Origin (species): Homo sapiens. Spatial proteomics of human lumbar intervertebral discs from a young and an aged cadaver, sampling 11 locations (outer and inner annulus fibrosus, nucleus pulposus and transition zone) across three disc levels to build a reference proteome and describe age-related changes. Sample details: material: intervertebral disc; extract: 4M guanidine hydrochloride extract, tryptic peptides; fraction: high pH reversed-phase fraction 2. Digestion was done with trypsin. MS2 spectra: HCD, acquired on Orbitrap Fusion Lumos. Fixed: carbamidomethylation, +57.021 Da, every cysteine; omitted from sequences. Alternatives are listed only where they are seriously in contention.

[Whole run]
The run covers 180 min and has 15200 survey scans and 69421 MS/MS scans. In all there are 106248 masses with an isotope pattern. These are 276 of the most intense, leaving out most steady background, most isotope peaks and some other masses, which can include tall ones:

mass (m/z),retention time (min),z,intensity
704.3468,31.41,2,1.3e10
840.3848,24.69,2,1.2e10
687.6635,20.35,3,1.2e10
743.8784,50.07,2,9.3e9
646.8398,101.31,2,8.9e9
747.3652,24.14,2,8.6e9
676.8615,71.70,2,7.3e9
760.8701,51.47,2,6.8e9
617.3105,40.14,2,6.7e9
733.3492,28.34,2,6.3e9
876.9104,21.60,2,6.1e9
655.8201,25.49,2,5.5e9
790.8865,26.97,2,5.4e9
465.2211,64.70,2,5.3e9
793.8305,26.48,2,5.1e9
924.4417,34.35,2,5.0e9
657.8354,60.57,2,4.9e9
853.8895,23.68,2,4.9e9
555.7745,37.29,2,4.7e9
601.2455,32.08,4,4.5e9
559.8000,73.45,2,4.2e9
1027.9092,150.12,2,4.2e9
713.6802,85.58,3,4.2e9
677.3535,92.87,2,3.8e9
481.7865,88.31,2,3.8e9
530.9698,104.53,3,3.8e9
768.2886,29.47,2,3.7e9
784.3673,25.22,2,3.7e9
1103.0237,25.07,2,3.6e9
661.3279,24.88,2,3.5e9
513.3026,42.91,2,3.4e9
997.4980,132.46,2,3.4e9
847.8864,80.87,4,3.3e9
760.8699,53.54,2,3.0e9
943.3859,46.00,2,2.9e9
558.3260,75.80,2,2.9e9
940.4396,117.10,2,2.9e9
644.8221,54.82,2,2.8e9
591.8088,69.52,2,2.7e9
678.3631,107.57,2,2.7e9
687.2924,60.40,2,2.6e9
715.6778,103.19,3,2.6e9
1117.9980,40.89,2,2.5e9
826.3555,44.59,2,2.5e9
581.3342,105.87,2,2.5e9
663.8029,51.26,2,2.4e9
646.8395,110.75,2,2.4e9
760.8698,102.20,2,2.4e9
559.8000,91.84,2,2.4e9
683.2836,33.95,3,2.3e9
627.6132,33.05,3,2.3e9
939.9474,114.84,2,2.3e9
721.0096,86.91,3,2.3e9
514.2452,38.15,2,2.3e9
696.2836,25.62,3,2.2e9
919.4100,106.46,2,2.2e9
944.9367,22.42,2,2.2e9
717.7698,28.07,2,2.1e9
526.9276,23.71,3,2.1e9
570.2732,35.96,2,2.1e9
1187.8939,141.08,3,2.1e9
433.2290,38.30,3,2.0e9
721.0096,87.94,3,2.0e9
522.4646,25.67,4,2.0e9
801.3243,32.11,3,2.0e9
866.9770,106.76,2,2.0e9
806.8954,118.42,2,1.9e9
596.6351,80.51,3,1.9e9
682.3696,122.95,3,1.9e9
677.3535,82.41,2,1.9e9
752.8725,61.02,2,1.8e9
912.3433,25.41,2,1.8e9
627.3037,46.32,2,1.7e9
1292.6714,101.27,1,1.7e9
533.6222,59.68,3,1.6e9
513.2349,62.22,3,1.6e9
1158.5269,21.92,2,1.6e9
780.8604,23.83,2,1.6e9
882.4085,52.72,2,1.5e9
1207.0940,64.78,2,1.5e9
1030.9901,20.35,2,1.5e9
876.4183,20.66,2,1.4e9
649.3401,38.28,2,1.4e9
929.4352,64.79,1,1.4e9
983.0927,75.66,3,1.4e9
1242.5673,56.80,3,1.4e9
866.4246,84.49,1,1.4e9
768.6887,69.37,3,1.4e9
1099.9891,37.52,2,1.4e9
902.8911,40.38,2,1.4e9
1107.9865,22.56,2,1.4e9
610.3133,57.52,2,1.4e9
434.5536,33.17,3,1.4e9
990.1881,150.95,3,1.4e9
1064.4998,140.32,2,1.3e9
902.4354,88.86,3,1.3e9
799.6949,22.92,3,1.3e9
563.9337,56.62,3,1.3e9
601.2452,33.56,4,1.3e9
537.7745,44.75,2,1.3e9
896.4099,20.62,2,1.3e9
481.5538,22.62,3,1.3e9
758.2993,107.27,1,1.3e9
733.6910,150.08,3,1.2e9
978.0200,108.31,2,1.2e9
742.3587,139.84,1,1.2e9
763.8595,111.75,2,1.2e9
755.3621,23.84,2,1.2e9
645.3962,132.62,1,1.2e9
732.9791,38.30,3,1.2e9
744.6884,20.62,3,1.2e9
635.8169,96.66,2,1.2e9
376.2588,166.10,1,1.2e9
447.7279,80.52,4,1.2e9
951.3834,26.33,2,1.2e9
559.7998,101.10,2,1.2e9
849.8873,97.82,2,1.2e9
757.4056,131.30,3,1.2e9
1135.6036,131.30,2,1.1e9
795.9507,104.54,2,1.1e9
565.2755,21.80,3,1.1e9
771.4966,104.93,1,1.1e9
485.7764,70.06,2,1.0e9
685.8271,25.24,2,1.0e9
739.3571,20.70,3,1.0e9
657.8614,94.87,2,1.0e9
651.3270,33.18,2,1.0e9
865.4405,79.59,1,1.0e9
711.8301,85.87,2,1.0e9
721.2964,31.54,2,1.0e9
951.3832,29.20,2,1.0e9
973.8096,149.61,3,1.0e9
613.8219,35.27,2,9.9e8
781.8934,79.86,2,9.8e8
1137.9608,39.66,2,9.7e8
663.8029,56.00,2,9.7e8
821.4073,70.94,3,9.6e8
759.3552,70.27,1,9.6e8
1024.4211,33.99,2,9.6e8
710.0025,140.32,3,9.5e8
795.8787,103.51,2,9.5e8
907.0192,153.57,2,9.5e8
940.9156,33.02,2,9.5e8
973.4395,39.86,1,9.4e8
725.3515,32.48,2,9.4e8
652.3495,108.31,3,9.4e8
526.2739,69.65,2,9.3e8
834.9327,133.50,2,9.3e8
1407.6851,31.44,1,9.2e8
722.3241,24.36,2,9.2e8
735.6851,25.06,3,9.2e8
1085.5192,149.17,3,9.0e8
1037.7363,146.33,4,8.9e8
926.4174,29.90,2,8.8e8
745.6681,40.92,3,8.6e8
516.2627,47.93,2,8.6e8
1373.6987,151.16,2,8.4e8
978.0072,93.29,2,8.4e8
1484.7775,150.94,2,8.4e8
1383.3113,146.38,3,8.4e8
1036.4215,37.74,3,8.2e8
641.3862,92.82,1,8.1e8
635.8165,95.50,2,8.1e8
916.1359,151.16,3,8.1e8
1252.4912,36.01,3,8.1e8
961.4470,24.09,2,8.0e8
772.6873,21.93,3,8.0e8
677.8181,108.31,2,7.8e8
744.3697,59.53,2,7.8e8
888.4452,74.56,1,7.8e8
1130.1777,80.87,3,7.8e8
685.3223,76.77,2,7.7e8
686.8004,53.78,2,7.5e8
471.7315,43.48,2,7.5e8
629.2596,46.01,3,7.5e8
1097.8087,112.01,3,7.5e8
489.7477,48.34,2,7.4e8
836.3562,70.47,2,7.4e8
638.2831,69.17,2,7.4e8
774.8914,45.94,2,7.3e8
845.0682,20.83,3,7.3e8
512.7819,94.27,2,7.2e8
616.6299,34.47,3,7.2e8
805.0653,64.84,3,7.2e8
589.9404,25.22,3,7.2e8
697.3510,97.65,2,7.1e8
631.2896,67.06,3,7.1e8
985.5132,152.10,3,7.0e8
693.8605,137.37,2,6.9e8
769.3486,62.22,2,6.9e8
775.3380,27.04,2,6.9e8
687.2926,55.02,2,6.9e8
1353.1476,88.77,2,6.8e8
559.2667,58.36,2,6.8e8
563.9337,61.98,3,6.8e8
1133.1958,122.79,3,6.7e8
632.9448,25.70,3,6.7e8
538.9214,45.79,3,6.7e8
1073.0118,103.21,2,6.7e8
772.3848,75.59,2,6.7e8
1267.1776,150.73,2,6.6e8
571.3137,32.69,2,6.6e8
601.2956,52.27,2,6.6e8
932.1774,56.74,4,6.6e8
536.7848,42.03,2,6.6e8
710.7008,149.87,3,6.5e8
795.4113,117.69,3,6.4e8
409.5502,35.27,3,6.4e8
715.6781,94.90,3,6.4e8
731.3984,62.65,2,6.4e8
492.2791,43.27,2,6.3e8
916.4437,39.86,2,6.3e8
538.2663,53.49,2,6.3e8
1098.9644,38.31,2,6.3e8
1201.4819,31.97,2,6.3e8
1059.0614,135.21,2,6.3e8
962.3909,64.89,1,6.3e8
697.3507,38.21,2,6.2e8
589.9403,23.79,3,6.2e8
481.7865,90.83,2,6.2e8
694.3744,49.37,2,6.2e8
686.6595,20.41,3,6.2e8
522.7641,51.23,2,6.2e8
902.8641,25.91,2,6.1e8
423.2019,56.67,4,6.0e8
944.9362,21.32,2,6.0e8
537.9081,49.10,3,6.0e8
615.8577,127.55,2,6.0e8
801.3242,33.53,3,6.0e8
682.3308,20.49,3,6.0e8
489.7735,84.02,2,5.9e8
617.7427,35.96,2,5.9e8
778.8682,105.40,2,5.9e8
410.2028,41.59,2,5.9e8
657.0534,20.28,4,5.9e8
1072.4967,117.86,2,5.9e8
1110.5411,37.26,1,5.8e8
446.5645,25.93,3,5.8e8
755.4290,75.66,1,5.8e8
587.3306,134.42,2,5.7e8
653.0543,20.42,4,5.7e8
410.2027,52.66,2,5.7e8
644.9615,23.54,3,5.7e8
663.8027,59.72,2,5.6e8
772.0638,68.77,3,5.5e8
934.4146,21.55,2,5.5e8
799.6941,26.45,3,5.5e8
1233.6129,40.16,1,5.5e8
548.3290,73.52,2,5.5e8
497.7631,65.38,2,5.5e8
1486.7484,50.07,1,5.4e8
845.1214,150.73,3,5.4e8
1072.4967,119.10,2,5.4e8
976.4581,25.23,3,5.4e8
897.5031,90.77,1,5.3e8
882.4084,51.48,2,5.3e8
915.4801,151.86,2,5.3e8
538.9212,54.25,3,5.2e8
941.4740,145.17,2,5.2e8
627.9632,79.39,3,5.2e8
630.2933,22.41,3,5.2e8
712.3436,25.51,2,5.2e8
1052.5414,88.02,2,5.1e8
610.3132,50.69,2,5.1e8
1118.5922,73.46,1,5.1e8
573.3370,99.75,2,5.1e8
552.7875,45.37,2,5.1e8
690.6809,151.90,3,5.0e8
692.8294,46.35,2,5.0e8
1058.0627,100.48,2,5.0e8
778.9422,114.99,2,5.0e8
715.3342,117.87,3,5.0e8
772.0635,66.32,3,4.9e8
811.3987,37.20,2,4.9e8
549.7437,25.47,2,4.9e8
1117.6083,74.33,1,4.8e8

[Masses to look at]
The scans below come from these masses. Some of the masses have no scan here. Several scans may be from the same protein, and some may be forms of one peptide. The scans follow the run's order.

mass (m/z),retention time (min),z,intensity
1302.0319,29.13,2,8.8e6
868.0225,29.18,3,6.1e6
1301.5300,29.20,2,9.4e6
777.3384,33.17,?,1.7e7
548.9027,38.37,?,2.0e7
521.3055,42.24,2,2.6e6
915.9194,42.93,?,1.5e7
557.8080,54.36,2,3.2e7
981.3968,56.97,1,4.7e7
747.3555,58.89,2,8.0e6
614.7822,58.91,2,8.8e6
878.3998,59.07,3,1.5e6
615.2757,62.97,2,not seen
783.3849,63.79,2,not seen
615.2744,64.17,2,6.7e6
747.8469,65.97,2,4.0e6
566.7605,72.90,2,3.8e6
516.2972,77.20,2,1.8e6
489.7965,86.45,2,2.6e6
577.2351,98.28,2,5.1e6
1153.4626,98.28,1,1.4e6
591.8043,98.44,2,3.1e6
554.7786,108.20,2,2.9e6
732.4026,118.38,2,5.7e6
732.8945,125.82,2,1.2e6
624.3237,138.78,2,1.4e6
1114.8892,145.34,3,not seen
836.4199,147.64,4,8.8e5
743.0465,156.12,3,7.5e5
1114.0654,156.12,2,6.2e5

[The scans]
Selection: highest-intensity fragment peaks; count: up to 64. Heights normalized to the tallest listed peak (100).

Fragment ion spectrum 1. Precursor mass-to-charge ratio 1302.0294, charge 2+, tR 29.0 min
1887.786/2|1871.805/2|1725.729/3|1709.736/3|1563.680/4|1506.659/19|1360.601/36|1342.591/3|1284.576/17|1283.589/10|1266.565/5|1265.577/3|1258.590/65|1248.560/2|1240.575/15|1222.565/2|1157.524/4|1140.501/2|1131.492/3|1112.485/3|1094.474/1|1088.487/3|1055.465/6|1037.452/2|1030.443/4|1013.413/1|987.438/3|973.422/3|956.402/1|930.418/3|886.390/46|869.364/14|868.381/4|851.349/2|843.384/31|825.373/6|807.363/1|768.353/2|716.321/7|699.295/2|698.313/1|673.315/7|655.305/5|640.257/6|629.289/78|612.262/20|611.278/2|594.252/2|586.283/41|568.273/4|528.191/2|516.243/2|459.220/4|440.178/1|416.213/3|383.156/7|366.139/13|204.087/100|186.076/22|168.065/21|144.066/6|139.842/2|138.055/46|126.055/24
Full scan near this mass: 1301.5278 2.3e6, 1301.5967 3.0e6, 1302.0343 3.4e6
Shortlist:
1) TN(+1298.48)ASSKHCENR isolated at M+1	90%
From: Enhancer of polycomb homolog 2 (EPC2, Q52LR7)
Ions assigned: y6 = 843.384 | y7 = 930.418 | y9 = 1088.487 | b8 = 886.390 | y6-H2O = 825.373 | b8-H2O = 868.381 | b8-NH3 = 869.364 | HexNAc fragment = 138.055 | HexNAc fragment = 144.066 | HexNAc-2H2O = 168.065 | HexNAc-H2O = 186.076 | HexNAc = 204.087 | HexHexNAc = 366.139 | Hex2HexNAc = 528.191 | Y1 = 1506.659 | Y2 = 1709.736 | Y3 = 1871.805

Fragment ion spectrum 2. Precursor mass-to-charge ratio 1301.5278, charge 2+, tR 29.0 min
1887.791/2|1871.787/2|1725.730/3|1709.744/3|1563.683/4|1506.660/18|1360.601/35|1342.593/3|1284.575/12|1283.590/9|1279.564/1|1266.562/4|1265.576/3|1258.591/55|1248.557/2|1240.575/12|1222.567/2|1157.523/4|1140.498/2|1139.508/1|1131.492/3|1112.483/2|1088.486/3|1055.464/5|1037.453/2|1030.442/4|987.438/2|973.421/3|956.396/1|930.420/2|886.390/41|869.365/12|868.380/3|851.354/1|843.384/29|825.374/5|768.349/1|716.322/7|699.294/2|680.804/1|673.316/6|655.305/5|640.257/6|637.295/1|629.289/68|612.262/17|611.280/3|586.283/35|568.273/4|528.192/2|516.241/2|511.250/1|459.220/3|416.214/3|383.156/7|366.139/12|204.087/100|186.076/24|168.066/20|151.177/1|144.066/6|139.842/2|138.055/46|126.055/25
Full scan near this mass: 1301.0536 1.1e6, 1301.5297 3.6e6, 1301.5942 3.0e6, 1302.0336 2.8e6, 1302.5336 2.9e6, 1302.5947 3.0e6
Shortlist:
1) TN(+1298.48)ASSKHCENR	90%
From: Enhancer of polycomb homolog 2 (EPC2, Q52LR7)
Ions assigned: y6 = 843.384 | y7 = 930.420 | y9 = 1088.486 | b8 = 886.390 | y6-H2O = 825.374 | b8-H2O = 868.380 | b8-NH3 = 869.365 | HexNAc fragment = 138.055 | HexNAc fragment = 144.066 | HexNAc-2H2O = 168.066 | HexNAc-H2O = 186.076 | HexNAc = 204.087 | HexHexNAc = 366.139 | Hex2HexNAc = 528.192 | Y1 = 1506.660 | Y2 = 1709.744 | Y3 = 1871.787

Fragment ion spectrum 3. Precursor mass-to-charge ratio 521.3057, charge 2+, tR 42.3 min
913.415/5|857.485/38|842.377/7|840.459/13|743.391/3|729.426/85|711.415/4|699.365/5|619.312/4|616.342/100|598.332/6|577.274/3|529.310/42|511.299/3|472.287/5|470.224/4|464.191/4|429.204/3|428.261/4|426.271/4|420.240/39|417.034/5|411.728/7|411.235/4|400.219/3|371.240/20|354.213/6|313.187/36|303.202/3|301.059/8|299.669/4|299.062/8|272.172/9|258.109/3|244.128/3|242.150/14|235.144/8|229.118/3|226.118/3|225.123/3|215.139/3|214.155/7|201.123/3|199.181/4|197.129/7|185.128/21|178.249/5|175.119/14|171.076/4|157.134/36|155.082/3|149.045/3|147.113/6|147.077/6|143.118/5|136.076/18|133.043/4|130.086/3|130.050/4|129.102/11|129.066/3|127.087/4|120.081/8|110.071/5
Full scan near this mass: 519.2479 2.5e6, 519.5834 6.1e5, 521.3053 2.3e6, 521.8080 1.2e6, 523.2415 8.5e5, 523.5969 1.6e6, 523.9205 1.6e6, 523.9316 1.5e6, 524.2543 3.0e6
Shortlist:
1) ALQLSGTPVR	99%
From: Serine protease HTRA3 (HTRA3, P83110)
Ions assigned: y1 = 175.119 | y3 = 371.240 | y4 = 472.287 | y5 = 529.310 | y6 = 616.342 | y7 = 729.426 | y8 = 857.485 | b2 = 185.128 | b3 = 313.187 | b4 = 426.271 | y3-NH3 = 354.213 | y5-H2O = 511.299 | y6-H2O = 598.332 | y6-H2O 2+ = 299.669 | y7-H2O = 711.415 | y8-NH3 = 840.459 | y8-H2O 2+ = 420.240 | a2 = 157.134 | int. PV = 197.129 | int. LS = 201.123 | int. LQ-CO = 214.155 | int. LQ = 242.150

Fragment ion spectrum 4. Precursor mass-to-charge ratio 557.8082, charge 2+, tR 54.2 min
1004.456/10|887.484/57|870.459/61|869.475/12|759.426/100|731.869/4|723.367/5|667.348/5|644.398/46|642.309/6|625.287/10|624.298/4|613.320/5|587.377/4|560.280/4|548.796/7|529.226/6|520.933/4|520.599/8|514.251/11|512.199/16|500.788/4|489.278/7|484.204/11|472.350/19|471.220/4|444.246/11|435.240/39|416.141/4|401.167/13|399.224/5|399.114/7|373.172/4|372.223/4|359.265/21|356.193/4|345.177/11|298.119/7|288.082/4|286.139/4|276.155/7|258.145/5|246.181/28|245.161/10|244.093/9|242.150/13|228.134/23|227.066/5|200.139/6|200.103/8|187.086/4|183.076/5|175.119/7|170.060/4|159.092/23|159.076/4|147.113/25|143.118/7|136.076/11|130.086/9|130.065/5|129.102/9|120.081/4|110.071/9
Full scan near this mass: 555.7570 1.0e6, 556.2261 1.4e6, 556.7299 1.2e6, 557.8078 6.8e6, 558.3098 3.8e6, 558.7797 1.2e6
Shortlist:
1) GGIQDGDIIVK	99%
From: Serine protease HTRA3 (HTRA3, P83110)
Ions assigned: y1 = 147.113 | y2 = 246.181 | y3 = 359.265 | y4 = 472.350 | y5 = 587.377 | y6 = 644.398 | y7 = 759.426 | y8 = 887.484 | y8 2+ = 444.246 | y9 2+ = 500.788 | b3 = 228.134 | b4 = 356.193 | b5 = 471.220 | y1-H2O = 129.102 | y1-NH3 = 130.086 | y8-H2O = 869.475 | y8-NH3 = 870.459 | y8-H2O 2+ = 435.240 | a3 = 200.139 | int. IQ = 242.150 | int. QD = 244.093 | int. GDI = 286.139 | int. DGD = 288.082 | int. GDII = 399.224 | int. DGDI = 401.167 | int. QDGD = 416.141

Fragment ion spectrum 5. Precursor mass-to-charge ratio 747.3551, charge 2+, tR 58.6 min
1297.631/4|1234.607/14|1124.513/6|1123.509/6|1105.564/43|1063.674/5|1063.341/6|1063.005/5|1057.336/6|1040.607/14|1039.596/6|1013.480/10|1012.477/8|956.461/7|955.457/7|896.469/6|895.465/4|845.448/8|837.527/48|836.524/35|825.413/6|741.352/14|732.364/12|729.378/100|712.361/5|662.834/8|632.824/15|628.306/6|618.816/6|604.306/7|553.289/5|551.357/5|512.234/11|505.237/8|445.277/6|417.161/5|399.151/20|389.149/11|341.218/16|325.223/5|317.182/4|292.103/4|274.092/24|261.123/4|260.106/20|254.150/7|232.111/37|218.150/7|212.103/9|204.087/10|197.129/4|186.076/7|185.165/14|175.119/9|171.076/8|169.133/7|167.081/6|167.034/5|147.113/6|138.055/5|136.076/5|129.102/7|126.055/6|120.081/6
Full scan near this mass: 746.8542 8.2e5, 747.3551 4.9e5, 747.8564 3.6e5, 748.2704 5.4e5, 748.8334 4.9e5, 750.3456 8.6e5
Shortlist:
1) CVEPYIQVSENR	99%
From: EGF-containing fibulin-like extracellular matrix protein 2 (EFEMP2, O95967)
Ions assigned: y1 = 175.119 | y4 = 505.237 | y5 = 604.306 | y6 = 732.364 | y7 = 845.448 | y9 = 1105.564 | y9 2+ = 553.289 | y10 = 1234.607 | b2 = 260.106 | b3 = 389.149 | a2 = 232.111 | int. IQV = 341.218 | imm(Y) = 136.076

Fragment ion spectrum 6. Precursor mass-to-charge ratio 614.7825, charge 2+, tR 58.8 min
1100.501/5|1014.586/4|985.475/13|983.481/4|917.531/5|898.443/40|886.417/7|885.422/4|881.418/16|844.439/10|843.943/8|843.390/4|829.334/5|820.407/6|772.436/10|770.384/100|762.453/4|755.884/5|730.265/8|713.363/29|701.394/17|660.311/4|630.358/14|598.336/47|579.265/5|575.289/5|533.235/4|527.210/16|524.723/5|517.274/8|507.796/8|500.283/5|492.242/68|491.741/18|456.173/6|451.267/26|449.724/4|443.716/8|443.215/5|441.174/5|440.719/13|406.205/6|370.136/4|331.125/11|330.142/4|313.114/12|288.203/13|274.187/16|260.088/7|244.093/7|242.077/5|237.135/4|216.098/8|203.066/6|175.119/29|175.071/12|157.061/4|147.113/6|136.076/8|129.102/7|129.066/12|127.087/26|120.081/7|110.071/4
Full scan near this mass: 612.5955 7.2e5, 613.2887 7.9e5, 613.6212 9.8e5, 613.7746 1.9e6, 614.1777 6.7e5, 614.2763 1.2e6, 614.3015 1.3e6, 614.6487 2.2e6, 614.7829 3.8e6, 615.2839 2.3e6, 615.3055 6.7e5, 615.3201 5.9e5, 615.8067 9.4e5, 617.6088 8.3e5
Shortlist:
1) AGN(+0.98)SQGDFYIR	99%
From: EGF-containing fibulin-like extracellular matrix protein 2 (EFEMP2, O95967)
Ions assigned: y1 = 175.119 | y2 = 288.203 | y3 = 451.267 | y4 = 598.336 | y5 = 713.363 | y6 = 770.384 | y7 = 898.443 | y7 2+ = 449.724 | y8 = 985.475 | y9 = 1100.501 | y10 2+ = 579.265 | b2 = 129.066 | b3 = 244.093 | b4 = 331.125 | y7-NH3 = 881.418 | y7-H2O 2+ = 440.719 | b4-H2O = 313.114 | b5-H2O = 441.174 | a3 = 216.098 | int. N(+0.98)S-CO = 175.071 | int. N(+0.98)S = 203.066 | int. GN(+0.98)S-H2O = 242.077 | int. GN(+0.98)S = 260.088 | imm(F) = 120.081 | imm(Y) = 136.076

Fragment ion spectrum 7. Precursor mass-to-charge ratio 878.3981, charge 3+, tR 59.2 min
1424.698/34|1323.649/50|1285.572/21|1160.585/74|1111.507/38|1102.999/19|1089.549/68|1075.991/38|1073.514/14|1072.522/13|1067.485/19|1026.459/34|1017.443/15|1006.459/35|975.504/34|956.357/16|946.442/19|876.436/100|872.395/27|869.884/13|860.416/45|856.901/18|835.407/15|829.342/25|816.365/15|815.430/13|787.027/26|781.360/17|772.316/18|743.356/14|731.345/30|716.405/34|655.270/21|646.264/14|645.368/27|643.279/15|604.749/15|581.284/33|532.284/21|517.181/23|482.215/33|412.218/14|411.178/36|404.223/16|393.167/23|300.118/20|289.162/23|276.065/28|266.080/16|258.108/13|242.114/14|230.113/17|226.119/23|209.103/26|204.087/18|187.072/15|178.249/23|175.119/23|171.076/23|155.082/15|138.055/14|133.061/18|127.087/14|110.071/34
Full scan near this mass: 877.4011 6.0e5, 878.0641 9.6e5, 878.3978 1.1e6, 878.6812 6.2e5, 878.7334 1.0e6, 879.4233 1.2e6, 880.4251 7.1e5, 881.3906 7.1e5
Shortlist:
1) WSHAVCGTDGHTYANVCALQAASR isolated at M+1	99%
From: Serine protease HTRA3 (HTRA3, P83110)
Ions assigned: y1 = 175.119 | y4 = 404.223 | y5 = 532.284 | y6 = 645.368 | y7 = 716.405 | y8 = 876.436 | y9 = 975.504 | y10 = 1089.549 | y11 = 1160.585 | y12 = 1323.649 | y13 = 1424.698 | y18 2+ = 946.442 | y19 2+ = 1026.459 | y20 2+ = 1075.991 | y21 2+ = 1111.507 | y22 3+ = 787.027 | b3 = 411.178 | b4 = 482.215 | b5 = 581.284 | b11 2+ = 604.749 | b12 2+ = 655.270 | b14 2+ = 772.316 | b15 2+ = 829.342 | y10-NH3 = 1072.522 | y19-H2O 2+ = 1017.443 | y20-NH3 2+ = 1067.485 | y21-NH3 2+ = 1102.999 | b3-H2O = 393.167 | b12-H2O 2+ = 646.264 | precursor-NH3 3+ = 872.395 | int. HA = 209.103 | int. AAS = 230.113 | imm(H) = 110.071

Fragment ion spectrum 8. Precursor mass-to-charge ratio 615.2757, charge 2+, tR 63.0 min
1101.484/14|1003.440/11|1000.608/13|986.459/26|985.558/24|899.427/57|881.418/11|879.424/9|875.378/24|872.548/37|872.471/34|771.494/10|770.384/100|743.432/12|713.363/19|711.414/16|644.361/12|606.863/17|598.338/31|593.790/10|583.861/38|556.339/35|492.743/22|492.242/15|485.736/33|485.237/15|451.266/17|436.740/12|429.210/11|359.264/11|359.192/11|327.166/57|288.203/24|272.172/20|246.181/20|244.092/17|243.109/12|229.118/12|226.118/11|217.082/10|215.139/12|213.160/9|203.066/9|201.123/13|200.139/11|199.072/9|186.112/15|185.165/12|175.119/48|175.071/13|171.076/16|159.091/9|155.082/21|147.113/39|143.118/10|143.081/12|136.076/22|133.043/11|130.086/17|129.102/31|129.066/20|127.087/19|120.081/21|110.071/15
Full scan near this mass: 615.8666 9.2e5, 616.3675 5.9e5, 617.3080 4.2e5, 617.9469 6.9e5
Compared with scan 6, the neutral mass is about 0.99 Da heavier. The peaks in common include scan 6's b2, b3, y1, y2, y3, y4, y5 and y6. Shifted by that mass: scan 6's y7 to 899.427, y8 to 986.459, y9 to 1101.484.
Shortlist:
1) AGN(+0.98)SQ(+0.98)GDFYIR	99%
From: EGF-containing fibulin-like extracellular matrix protein 2 (EFEMP2, O95967)
Ions assigned: y1 = 175.119 | y2 = 288.203 | y3 = 451.266 | y4 = 598.338 | y5 = 713.363 | y6 = 770.384 | y7 = 899.427 | y8 = 986.459 | y9 = 1101.484 | b2 = 129.066 | b3 = 244.092 | y7-H2O = 881.418 | imm(F) = 120.081 | imm(Y) = 136.076

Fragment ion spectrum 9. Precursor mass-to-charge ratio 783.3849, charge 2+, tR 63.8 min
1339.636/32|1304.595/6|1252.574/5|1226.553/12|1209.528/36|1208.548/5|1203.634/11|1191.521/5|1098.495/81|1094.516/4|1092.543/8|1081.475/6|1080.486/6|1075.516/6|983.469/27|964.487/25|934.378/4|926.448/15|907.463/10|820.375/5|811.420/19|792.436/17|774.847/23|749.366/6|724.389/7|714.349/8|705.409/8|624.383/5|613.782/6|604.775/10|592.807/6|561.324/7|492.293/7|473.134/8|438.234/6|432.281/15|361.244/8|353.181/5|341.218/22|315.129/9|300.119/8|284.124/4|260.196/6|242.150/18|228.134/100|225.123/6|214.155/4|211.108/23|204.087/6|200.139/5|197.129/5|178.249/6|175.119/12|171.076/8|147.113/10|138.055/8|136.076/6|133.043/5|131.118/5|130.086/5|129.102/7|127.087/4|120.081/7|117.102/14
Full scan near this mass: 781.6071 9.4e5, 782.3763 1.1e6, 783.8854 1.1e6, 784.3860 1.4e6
Shortlist:
1) VQLQNGDSYEATIK	90%
From: Serine protease HTRA3 (HTRA3, P83110)
Ions assigned: y1 = 147.113 | y2 = 260.196 | y3 = 361.244 | y4 = 432.281 | y5 = 561.324 | y6 = 724.389 | y7 = 811.420 | y8 = 926.448 | y9 = 983.469 | b2 = 228.134 | b3 = 341.218 | y1-H2O = 129.102 | y1-NH3 = 130.086 | y10-NH3 = 1080.486 | y11-NH3 = 1208.548 | y11-NH3 2+ = 604.775 | b2-NH3 = 211.108 | a2 = 200.139 | imm(Y) = 136.076

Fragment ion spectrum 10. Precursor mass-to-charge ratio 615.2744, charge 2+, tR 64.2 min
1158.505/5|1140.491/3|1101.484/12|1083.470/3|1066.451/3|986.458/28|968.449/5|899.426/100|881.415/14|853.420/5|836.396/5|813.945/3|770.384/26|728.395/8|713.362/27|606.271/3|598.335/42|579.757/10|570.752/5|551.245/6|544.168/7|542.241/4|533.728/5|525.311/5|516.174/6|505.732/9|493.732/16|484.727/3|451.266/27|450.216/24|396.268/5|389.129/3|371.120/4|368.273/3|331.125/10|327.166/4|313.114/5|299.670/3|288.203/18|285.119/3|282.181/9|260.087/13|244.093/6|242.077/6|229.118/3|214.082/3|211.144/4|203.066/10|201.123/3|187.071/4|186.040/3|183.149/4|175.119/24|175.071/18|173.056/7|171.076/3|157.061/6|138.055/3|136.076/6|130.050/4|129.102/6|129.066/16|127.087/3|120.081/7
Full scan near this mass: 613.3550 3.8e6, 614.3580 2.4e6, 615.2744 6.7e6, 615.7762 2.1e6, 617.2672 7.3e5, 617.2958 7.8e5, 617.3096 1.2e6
The same precursor as scan 8. Shared peaks include scan 8's y2, y3, y4, y5, y6, y7, y8 and y9.
Shortlist:
1) AGN(+0.98)SQ(+0.98)GDFYIR	99%
From: EGF-containing fibulin-like extracellular matrix protein 2 (EFEMP2, O95967)
Ions assigned: y1 = 175.119 | y2 = 288.203 | y3 = 451.266 | y4 = 598.335 | y5 = 713.362 | y6 = 770.384 | y7 = 899.426 | y7 2+ = 450.216 | y8 = 986.458 | y8 2+ = 493.732 | y9 = 1101.484 | y9 2+ = 551.245 | y10 = 1158.505 | y10 2+ = 579.757 | b2 = 129.066 | b3 = 244.093 | b4 = 331.125 | y7-H2O = 881.415 | y8-H2O = 968.449 | y8-H2O 2+ = 484.727 | y9-H2O = 1083.470 | y9-H2O 2+ = 542.241 | y10-H2O = 1140.491 | y10-H2O 2+ = 570.752 | b4-H2O = 313.114 | precursor-H2O 2+ = 606.271 | int. GN(+0.98) = 173.056 | int. N(+0.98)S-CO = 175.071 | int. Q(+0.98)G = 187.071 | int. N(+0.98)S = 203.066 | int. GN(+0.98)S-H2O = 242.077 | int. GN(+0.98)S = 260.087 | int. GN(+0.98)SQ(+0.98) = 389.129 | imm(F) = 120.081 | imm(Y) = 136.076

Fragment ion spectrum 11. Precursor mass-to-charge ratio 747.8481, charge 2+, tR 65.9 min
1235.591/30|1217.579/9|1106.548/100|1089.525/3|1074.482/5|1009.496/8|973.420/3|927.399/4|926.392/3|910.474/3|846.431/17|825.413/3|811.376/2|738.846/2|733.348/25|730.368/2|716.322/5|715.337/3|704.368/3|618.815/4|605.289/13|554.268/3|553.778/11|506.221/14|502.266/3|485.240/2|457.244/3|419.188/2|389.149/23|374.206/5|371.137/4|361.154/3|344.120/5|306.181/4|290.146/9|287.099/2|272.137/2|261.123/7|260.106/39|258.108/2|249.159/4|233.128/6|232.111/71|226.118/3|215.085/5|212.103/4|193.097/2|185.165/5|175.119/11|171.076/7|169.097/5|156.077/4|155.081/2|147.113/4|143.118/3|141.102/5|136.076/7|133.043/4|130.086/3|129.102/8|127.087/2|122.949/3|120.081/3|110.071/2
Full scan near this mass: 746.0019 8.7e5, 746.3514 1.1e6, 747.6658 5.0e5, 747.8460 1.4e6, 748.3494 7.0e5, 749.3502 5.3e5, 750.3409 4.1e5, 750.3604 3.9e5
Relative to scan 5, this peptide measures about 0.99 Da heavier. The peaks in common include that scan's b2, b3 and y1. Shifted by that mass: scan 5's y4 to 506.221, y5 to 605.289, y6 to 733.348, y7 to 846.431, y9 to 1106.548.
Shortlist:
1) CVEPYIQVSEN(+0.98)R	99%
From: EGF-containing fibulin-like extracellular matrix protein 2 (EFEMP2, O95967)
Ions assigned: y1 = 175.119 | y2 = 290.146 | y3 = 419.188 | y4 = 506.221 | y5 = 605.289 | y6 = 733.348 | y7 = 846.431 | y8 = 1009.496 | y9 = 1106.548 | y9 2+ = 553.778 | y10 = 1235.591 | b2 = 260.106 | b3 = 389.149 | y2-H2O = 272.137 | y6-H2O = 715.337 | y6-NH3 = 716.322 | y9-NH3 = 1089.525 | y10-H2O = 1217.579 | b3-H2O = 371.137 | a1 = 133.043 | a2 = 232.111 | a3 = 361.154 | precursor-H2O 2+ = 738.846 | int. PY-CO = 233.128 | int. PY = 261.123 | int. PYI = 374.206 | int. PYIQ = 502.266 | imm(Y) = 136.076

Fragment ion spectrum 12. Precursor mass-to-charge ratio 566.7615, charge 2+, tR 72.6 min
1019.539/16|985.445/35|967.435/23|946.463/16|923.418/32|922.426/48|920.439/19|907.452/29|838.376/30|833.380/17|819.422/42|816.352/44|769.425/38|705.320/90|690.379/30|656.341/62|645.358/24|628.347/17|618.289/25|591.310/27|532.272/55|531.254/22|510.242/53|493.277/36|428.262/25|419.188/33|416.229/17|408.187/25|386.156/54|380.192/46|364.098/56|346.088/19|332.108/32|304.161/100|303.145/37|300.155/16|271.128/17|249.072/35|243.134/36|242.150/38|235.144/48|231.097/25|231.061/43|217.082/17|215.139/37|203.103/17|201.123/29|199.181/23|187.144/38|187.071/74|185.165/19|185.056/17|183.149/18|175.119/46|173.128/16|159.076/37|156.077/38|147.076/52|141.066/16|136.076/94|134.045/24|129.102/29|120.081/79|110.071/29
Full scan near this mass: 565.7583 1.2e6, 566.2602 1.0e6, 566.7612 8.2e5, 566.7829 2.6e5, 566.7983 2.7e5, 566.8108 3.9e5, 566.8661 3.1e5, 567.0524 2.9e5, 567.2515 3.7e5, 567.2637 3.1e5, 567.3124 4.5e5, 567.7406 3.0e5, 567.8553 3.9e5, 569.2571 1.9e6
Shortlist:
1) GELQSSDLFH	90%
From: Procollagen-lysine,2-oxoglutarate 5-dioxygenase 1 (PLOD1, Q02809)
Ions assigned: y1 = 156.077 | y2 = 303.145 | y3 = 416.229 | y4 = 531.254 | y5 = 618.289 | y6 = 705.320 | y7 = 833.380 | y8 = 946.463 | b2 = 187.071 | b3 = 300.155 | y7-NH3 = 816.352 | y7-H2O 2+ = 408.187 | a2 = 159.076 | imm(H) = 110.071 | imm(F) = 120.081

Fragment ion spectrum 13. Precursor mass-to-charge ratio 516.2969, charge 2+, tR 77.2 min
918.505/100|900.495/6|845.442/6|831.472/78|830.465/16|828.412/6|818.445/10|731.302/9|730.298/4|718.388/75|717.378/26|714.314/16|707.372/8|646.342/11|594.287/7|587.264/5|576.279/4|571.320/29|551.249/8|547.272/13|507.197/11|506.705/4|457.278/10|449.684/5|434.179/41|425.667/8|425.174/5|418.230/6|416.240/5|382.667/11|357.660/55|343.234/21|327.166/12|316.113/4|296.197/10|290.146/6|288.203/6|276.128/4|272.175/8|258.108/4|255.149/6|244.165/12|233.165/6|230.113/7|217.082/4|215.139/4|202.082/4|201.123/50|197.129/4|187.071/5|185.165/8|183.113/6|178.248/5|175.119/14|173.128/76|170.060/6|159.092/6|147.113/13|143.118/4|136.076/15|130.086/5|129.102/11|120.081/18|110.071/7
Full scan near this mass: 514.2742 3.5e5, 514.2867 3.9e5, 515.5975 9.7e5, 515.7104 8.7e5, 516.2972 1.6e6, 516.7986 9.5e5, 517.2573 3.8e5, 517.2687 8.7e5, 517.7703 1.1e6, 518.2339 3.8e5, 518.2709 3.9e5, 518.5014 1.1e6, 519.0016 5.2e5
Shortlist:
1) ISLFNNPVK	99%
From: Asporin (ASPN, Q9BXN1)
Ions assigned: y1 = 147.113 | y3 = 343.234 | y4 = 457.278 | y5 = 571.320 | y6 = 718.388 | y7 = 831.472 | y7 2+ = 416.240 | y8 = 918.505 | b2 = 201.123 | y1-H2O = 129.102 | y1-NH3 = 130.086 | y8-H2O = 900.495 | b2-H2O = 183.113 | b3-H2O = 296.197 | a2 = 173.128 | int. PV = 197.129 | imm(F) = 120.081

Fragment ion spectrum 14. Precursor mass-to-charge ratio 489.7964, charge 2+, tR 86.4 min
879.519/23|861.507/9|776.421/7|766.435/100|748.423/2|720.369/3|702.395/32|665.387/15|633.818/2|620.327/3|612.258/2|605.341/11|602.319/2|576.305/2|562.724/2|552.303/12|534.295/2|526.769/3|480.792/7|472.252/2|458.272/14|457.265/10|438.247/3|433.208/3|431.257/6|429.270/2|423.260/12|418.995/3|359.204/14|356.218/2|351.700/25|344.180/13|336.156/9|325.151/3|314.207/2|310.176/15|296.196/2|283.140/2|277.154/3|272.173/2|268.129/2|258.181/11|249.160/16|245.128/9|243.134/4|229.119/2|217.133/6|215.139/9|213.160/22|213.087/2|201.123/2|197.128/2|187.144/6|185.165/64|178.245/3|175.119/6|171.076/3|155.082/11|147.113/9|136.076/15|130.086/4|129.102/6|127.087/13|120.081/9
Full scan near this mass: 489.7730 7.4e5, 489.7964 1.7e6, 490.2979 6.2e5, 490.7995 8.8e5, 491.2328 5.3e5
Shortlist:
1) VLTLELYK	99%
From: Creatine kinase M-type (CKM, P06732)
Ions assigned: y1 = 147.113 | y2 = 310.176 | y3 = 423.260 | y4 = 552.303 | y5 = 665.387 | y6 = 766.435 | y7 = 879.519 | b2 = 213.160 | b3 = 314.207 | y1-H2O = 129.102 | y1-NH3 = 130.086 | y4-H2O = 534.295 | y6-H2O = 748.423 | y7-H2O = 861.507 | y7-H2O 2+ = 431.257 | b3-H2O = 296.196 | a2 = 185.165 | precursor-H2O 2+ = 480.792 | int. LT-CO = 187.144 | int. LT-H2O = 197.128 | int. LT = 215.139 | int. LE = 243.134 | int. LY-CO = 249.160 | int. LY = 277.154 | int. TLE = 344.180 | int. LEL = 356.218 | int. LTLE = 457.265 | imm(Y) = 136.076

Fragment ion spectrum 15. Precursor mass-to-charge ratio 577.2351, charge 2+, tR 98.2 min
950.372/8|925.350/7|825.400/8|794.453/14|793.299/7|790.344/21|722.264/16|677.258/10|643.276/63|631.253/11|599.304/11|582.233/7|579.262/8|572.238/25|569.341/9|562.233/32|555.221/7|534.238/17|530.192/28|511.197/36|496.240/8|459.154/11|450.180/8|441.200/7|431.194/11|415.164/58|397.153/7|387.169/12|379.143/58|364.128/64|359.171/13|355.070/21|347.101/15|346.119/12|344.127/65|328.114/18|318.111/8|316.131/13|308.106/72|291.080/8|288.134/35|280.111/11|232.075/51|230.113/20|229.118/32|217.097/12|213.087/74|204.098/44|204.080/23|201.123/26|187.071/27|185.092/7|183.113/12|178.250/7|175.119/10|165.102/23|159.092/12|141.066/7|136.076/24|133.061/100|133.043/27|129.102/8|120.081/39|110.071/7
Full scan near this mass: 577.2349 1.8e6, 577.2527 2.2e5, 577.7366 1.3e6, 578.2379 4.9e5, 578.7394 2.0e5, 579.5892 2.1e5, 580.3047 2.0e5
Shortlist:
1) LDPDMAFCAN	99%
From: Procollagen-lysine,2-oxoglutarate 5-dioxygenase 1 (PLOD1, Q02809)
Ions assigned: y1 = 133.061 | y2 = 204.098 | y3 = 364.128 | y4 = 511.197 | y5 = 582.233 | y8 = 925.350 | b2 = 229.118 | b4 = 441.200 | b5 = 572.238 | b6 = 643.276 | b7 = 790.344 | b8 = 950.372 | y2-NH3 = 187.071 | y3-H2O = 346.119 | y3-NH3 = 347.101 | a2 = 201.123 | int. DMA = 318.111 | int. DPD = 328.114 | int. PDM = 344.127 | int. AFC = 379.143 | int. PDMA = 415.164 | int. AFCA = 450.180 | int. DPDM = 459.154 | int. PDMAF = 562.233 | int. PDMAFC = 722.264 | imm(F) = 120.081 | imm(C(cam)) = 133.043

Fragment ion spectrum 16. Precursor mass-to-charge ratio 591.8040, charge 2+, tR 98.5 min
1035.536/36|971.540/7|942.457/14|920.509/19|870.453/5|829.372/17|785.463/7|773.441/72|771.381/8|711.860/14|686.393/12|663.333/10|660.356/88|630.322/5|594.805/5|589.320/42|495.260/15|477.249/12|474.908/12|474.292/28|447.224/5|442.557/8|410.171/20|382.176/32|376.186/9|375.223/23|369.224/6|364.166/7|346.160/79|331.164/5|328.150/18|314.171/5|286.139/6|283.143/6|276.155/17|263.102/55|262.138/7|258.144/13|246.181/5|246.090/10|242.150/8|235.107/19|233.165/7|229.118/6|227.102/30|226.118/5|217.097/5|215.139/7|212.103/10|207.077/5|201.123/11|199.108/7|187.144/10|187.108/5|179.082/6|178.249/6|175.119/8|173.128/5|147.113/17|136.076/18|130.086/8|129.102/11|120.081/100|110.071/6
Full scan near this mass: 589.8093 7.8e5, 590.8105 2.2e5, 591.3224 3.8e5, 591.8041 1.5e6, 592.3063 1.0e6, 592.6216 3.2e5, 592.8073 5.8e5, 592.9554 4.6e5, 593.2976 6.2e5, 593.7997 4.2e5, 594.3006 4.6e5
Shortlist:
1) FN(+0.98)FIADVVEK	99%
From: Serine protease HTRA3 (HTRA3, P83110)
Ions assigned: y1 = 147.113 | y2 = 276.155 | y3 = 375.223 | y4 = 474.292 | y5 = 589.320 | y6 = 660.356 | y7 = 773.441 | y8 = 920.509 | y9 = 1035.536 | b2 = 263.102 | b3 = 410.171 | y1-H2O = 129.102 | y1-NH3 = 130.086 | y2-H2O = 258.144 | a2 = 235.107 | a3 = 382.176 | int. VE-CO = 201.123 | int. VE = 229.118 | int. ADV = 286.139 | int. DVV = 314.171 | int. N(+0.98)FI = 376.186 | int. N(+0.98)FIA = 447.224 | imm(F) = 120.081

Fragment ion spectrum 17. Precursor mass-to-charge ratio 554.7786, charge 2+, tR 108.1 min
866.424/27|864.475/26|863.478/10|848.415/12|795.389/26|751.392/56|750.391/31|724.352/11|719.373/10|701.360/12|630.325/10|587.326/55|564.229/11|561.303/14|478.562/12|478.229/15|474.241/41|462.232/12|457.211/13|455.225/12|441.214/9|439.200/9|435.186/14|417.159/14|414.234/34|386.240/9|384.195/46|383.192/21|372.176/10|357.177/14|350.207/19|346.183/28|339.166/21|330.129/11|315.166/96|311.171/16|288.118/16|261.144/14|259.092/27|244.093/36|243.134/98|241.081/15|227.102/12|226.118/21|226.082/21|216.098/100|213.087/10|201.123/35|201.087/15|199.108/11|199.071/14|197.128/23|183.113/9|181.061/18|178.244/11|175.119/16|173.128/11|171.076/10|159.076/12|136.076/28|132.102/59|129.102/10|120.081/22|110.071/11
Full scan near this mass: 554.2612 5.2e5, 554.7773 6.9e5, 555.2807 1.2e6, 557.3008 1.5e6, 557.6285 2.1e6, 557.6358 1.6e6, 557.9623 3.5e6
Shortlist:
1) SQVVFSAEEL	99%
From: Procollagen-lysine,2-oxoglutarate 5-dioxygenase 1 (PLOD1, Q02809)
Ions assigned: y1 = 132.102 | y2 = 261.144 | b2 = 216.098 | b3 = 315.166 | b4 = 414.234 | b5 = 561.303 | b7 = 719.373 | b8 = 848.415 | y2-H2O = 243.134 | y3-H2O = 372.176 | b2-NH3 = 199.071 | b6-H2O = 630.325 | b7-H2O = 701.360 | a4 = 386.240 | int. SAE = 288.118 | int. AEE = 330.129 | int. SAEE = 417.159 | int. FSAE = 435.186 | imm(F) = 120.081

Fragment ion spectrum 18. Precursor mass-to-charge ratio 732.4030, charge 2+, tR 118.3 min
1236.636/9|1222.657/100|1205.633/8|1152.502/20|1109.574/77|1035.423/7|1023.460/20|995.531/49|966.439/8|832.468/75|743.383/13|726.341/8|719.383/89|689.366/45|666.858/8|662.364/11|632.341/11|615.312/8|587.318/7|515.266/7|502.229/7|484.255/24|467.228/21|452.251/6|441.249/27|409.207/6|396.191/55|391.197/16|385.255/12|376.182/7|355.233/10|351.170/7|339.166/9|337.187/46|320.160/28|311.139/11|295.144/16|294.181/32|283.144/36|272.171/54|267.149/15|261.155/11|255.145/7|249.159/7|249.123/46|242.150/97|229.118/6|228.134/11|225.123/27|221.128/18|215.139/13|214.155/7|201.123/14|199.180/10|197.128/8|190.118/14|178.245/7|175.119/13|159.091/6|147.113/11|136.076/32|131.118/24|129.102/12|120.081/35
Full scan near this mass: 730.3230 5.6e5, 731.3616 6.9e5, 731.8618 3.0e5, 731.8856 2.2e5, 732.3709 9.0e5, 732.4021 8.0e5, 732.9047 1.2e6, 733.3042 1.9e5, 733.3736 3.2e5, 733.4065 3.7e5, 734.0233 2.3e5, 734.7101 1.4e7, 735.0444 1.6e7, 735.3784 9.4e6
Shortlist:
1) LQLNYLGNYIPR	99%
From: Procollagen-lysine,2-oxoglutarate 5-dioxygenase 1 (PLOD1, Q02809)
Ions assigned: y1 = 175.119 | y2 = 272.171 | y3 = 385.255 | y5 = 662.364 | y6 = 719.383 | y7 = 832.468 | y8 = 995.531 | y9 = 1109.574 | y10 = 1222.657 | b2 = 242.150 | b3 = 355.233 | b5 = 632.341 | y2-NH3 = 255.145 | y10-NH3 = 1205.633 | b2-NH3 = 225.123 | b4-NH3 = 452.251 | b5-NH3 = 615.312 | a2 = 214.155 | int. LN = 228.134 | int. LNY = 391.197 | imm(Y) = 136.076

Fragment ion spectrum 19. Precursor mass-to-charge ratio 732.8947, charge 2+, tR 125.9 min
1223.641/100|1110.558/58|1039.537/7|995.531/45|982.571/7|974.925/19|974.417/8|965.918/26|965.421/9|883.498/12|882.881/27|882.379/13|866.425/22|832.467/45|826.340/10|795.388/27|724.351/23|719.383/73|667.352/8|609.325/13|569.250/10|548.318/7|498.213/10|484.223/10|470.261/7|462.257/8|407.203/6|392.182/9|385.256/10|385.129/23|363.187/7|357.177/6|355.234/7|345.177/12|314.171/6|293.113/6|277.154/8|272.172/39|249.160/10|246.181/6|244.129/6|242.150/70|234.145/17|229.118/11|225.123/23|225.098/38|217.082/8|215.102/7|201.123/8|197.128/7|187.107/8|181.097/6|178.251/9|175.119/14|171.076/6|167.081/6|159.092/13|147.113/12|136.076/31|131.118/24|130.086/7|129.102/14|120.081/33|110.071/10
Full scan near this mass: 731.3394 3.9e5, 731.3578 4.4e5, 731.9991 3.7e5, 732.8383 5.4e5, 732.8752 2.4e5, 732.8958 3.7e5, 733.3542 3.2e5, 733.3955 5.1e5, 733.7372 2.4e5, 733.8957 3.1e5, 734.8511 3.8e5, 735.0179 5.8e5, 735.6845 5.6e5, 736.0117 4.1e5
Relative to scan 18, this peptide measures about 0.98 Da heavier. Recurring here: that scan's b2, b3, y1, y2, y3, y6, y7 and y8. Shifted by that mass: scan 18's y9 to 1110.558, y10 to 1223.641.
Shortlist:
1) LQLN(+0.98)YLGNYIPR	99%
From: Procollagen-lysine,2-oxoglutarate 5-dioxygenase 1 (PLOD1, Q02809)
Ions assigned: y1 = 175.119 | y2 = 272.172 | y3 = 385.256 | y4 = 548.318 | y6 = 719.383 | y7 = 832.467 | y8 = 995.531 | y9 = 1110.558 | y10 = 1223.641 | b2 = 242.150 | b3 = 355.234 | b4 = 470.261 | b2-NH3 = 225.123 | int. LN(+0.98)-CO = 201.123 | int. LN(+0.98) = 229.118 | int. YL-CO = 249.160 | int. YL = 277.154 | int. QLN(+0.98) = 357.177 | int. LN(+0.98)Y = 392.182 | imm(Y) = 136.076

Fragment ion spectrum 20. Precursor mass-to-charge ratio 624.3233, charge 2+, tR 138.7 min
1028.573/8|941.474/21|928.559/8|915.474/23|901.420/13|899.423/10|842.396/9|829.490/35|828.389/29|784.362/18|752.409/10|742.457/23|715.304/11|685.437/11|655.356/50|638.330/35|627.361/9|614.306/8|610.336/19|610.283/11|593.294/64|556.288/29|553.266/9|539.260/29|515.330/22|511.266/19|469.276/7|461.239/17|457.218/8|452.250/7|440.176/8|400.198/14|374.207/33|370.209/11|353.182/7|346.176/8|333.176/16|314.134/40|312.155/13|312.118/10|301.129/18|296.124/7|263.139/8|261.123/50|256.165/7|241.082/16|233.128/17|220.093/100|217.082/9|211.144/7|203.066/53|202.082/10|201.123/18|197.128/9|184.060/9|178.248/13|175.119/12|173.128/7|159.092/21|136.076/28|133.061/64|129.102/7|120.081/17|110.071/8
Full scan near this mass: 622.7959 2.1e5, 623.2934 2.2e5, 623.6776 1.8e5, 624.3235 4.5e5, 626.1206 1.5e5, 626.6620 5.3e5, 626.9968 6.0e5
Shortlist:
1) VGVWNVPYISN	98%
From: Procollagen-lysine,2-oxoglutarate 5-dioxygenase 1 (PLOD1, Q02809)
Ions assigned: y1 = 133.061 | y2 = 220.093 | y3 = 333.176 | y5 = 593.294 | b3 = 256.165 | b5 = 556.288 | b6 = 655.356 | b7 = 752.409 | b8 = 915.474 | y2-H2O = 202.082 | y2-NH3 = 203.066 | b5-NH3 = 539.260 | b6-NH3 = 638.330 | a2 = 129.102 | a6 = 627.361 | int. IS-CO = 173.128 | int. VP = 197.128 | int. IS = 201.123 | int. PY-CO = 233.128 | int. PY = 261.123 | int. WN = 301.129 | int. PYI = 374.207 | int. VWN = 400.198 | int. GVWN = 457.218 | int. PYIS = 461.239 | imm(Y) = 136.076 | imm(W) = 159.092

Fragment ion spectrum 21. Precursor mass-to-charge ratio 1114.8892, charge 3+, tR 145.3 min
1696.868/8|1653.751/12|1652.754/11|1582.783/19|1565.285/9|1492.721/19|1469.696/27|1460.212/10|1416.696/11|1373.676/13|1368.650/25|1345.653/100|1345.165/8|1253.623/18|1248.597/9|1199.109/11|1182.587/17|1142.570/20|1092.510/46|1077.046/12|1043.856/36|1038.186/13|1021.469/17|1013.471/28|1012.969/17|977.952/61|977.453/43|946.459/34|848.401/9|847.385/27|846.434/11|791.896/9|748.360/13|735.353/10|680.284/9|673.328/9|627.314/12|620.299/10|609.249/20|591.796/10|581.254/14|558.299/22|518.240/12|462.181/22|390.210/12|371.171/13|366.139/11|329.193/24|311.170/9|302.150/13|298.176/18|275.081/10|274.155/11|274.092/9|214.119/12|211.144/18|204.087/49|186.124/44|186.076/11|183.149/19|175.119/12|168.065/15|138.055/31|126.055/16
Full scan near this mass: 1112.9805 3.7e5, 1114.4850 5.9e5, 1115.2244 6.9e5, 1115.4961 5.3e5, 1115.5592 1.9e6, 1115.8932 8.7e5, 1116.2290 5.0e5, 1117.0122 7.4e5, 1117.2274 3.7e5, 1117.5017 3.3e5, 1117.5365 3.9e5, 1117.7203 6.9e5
Shortlist:
1) NVPLSSGSGFIMSEAGLIITN(+0.98)AHVVSSN(+0.98)SAAPGR	99%
From: Serine protease HTRA3 (HTRA3, P83110)
Ions assigned: y1 = 175.119 | y3 = 329.193 | y6 = 558.299 | y7 = 673.328 | y9 = 847.385 | y12 = 1182.587 | y12 2+ = 591.796 | y13 = 1253.623 | y13 2+ = 627.314 | y14 = 1368.650 | y15 = 1469.696 | y15 2+ = 735.353 | y16 = 1582.783 | y16 2+ = 791.896 | y22 2+ = 1077.046 | y23 2+ = 1142.570 | y29 2+ = 1416.696 | y30 2+ = 1460.212 | y32 2+ = 1565.285 | y32 3+ = 1043.856 | b2 = 214.119 | b3 = 311.170 | b10 = 946.459 | b24 2+ = 1199.109 | a2 = 186.124 | int. PLS = 298.176

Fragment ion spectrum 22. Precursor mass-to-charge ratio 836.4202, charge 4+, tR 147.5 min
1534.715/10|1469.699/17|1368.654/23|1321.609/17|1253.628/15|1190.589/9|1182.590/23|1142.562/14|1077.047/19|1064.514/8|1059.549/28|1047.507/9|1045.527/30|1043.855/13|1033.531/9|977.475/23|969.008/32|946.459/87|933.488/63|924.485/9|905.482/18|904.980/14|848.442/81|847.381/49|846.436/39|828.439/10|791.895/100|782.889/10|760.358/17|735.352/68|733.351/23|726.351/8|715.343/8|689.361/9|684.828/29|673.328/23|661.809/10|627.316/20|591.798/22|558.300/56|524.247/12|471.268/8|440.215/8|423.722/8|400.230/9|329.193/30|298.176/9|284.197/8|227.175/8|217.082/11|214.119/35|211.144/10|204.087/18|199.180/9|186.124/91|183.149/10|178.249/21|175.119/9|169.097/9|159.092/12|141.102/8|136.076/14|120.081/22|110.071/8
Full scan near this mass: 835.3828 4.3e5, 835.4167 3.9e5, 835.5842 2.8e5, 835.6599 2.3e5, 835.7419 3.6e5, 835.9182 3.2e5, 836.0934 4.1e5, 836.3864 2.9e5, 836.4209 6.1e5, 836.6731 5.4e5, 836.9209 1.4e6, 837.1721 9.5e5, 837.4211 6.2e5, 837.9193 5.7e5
The same neutral mass as scan 21, at another charge, but 2 min later. Recurring here: scan 21's y13 2+, y14, y15, y15 2+, y16 2+, y22 2+, y23 2+ and y32 3+.
Shortlist:
1) NVPLSSGSGFIMSEAGLIITN(+0.98)AHVVSSN(+0.98)SAAPGR	99%
From: Serine protease HTRA3 (HTRA3, P83110)
Ions assigned: y1 = 175.119 | y3 = 329.193 | y4 = 400.230 | y5 = 471.268 | y6 = 558.300 | y7 = 673.328 | y8 = 760.358 | y11 = 1045.527 | y12 = 1182.590 | y12 2+ = 591.798 | y13 = 1253.628 | y13 2+ = 627.316 | y14 = 1368.654 | y14 2+ = 684.828 | y15 = 1469.699 | y15 2+ = 735.352 | y16 2+ = 791.895 | y17 2+ = 848.442 | y18 2+ = 904.980 | y19 2+ = 933.488 | y20 2+ = 969.008 | y21 2+ = 1033.531 | y21 3+ = 689.361 | y22 2+ = 1077.047 | y23 2+ = 1142.562 | y32 3+ = 1043.855 | b2 = 214.119 | b10 = 946.459 | b11 = 1059.549 | b12 = 1190.589 | b16 = 1534.715 | y15-H2O 2+ = 726.351 | y16-H2O 2+ = 782.889 | y19-H2O 2+ = 924.485 | a2 = 186.124 | int. AP-CO = 141.102 | int. AP = 169.097 | int. PL-CO = 183.149 | int. LI-CO = 199.180 | int. PL = 211.144 | int. SE = 217.082 | int. LI = 227.175 | int. GLI = 284.197 | int. PLS = 298.176 | imm(H) = 110.071 | imm(F) = 120.081 | y18 2+ isotope = 905.482

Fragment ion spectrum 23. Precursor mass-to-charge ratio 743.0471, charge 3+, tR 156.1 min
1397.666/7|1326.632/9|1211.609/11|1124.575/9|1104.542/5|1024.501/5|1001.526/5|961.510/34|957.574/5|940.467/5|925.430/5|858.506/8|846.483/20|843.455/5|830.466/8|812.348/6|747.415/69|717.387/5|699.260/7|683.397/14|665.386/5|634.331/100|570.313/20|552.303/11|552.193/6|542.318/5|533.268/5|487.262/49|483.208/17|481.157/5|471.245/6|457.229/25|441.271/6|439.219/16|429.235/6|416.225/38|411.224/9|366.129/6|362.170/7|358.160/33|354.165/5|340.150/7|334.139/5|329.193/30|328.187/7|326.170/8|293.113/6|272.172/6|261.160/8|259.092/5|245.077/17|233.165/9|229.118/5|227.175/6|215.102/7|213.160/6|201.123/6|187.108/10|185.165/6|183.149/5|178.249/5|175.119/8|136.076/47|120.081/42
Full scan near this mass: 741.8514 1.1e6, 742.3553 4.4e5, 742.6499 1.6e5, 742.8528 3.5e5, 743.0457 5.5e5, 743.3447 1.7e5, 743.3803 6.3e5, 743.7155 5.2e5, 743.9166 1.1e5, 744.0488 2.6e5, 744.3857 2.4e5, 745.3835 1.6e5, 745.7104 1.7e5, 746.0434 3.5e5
Shortlist:
1) EDLVILFADSYDVLFASGPR	99%
From: Procollagen-lysine,2-oxoglutarate 5-dioxygenase 1 (PLOD1, Q02809)
Ions assigned: y1 = 175.119 | y2 = 272.172 | y3 = 329.193 | y4 = 416.225 | y5 = 487.262 | y6 = 634.331 | y7 = 747.415 | y8 = 846.483 | y9 = 961.510 | y10 = 1124.575 | y11 = 1211.609 | y12 = 1326.632 | y13 = 1397.666 | b2 = 245.077 | b3 = 358.160 | b4 = 457.229 | b5 = 570.313 | b6 = 683.397 | b7 = 830.466 | b3-H2O = 340.150 | b4-H2O = 439.219 | b5-H2O = 552.303 | b6-H2O = 665.386 | a4 = 429.235 | a5 = 542.318 | int. LV-CO = 185.165 | int. DV-CO = 187.108 | int. DL-CO = 201.123 | int. LV = 213.160 | int. DV = 215.102 | int. IL = 227.175 | int. DL = 229.118 | int. LF-CO = 233.165 | int. LF = 261.160 | int. DLV = 328.187 | int. FAD = 334.139 | int. DSY = 366.129 | int. DLVI = 441.271 | int. DSYD = 481.157 | imm(F) = 120.081 | imm(Y) = 136.076

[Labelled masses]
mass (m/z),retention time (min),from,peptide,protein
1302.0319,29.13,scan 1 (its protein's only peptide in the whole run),TN(+1298.48)ASSKHCENR isolated at M+1,EPC2 (rests on one peptide)
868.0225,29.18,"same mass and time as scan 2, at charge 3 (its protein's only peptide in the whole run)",TN(+1298.48)ASSKHCENR,EPC2 (rests on one peptide)
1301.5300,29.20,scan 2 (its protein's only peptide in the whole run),TN(+1298.48)ASSKHCENR,EPC2 (rests on one peptide)
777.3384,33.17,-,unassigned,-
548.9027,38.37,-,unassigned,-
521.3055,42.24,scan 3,ALQLSGTPVR,HTRA3
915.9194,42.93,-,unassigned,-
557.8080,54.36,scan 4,GGIQDGDIIVK,HTRA3
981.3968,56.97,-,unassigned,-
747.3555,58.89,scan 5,CVEPYIQVSENR,EFEMP2
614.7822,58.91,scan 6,AGN(+0.98)SQGDFYIR,EFEMP2
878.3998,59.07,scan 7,WSHAVCGTDGHTYANVCALQAASR isolated at M+1,HTRA3
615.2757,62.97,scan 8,AGN(+0.98)SQ(+0.98)GDFYIR,EFEMP2
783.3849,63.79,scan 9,VQLQNGDSYEATIK,HTRA3
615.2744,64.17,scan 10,AGN(+0.98)SQ(+0.98)GDFYIR,EFEMP2
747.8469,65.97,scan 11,CVEPYIQVSEN(+0.98)R,EFEMP2
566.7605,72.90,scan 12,GELQSSDLFH,PLOD1
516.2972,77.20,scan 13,ISLFNNPVK,ASPN
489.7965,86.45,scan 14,VLTLELYK,CKM
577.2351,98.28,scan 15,LDPDMAFCAN,PLOD1
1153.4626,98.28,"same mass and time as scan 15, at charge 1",LDPDMAFCAN,PLOD1
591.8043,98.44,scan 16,FN(+0.98)FIADVVEK,HTRA3
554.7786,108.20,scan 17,SQVVFSAEEL,PLOD1
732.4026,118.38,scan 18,LQLNYLGNYIPR,PLOD1
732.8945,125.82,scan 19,LQLN(+0.98)YLGNYIPR,PLOD1
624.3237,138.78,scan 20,VGVWNVPYISN,PLOD1
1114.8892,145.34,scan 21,NVPLSSGSGFIMSEAGLIITN(+0.98)AHVVSSN(+0.98)SAAPGR,HTRA3
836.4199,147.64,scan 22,NVPLSSGSGFIMSEAGLIITN(+0.98)AHVVSSN(+0.98)SAAPGR,HTRA3
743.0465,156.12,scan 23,EDLVILFADSYDVLFASGPR,PLOD1
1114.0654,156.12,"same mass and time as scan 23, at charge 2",EDLVILFADSYDVLFASGPR,PLOD1

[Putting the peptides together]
- Scans 3, 4, 7, 9, 16, 21 and 22: 6 peptides of Serine protease HTRA3 (HTRA3, P83110). These scans cover residues 85-108, 110-119, 140-149, 169-202, 207-220 and 400-410 of its 453 residues.
- Scans 5, 6, 8, 10 and 11: 2 peptides of EGF-containing fibulin-like extracellular matrix protein 2 (EFEMP2, O95967). These scans cover residues 315-326 and 380-390 of its 443 residues.
- Scans 12, 15, 17, 18, 19, 20 and 23: 6 peptides of Procollagen-lysine,2-oxoglutarate 5-dioxygenase 1 (PLOD1, Q02809). These scans cover residues 92-111, 122-131, 248-259, 443-453, 464-473 and 477-486 of its 727 residues.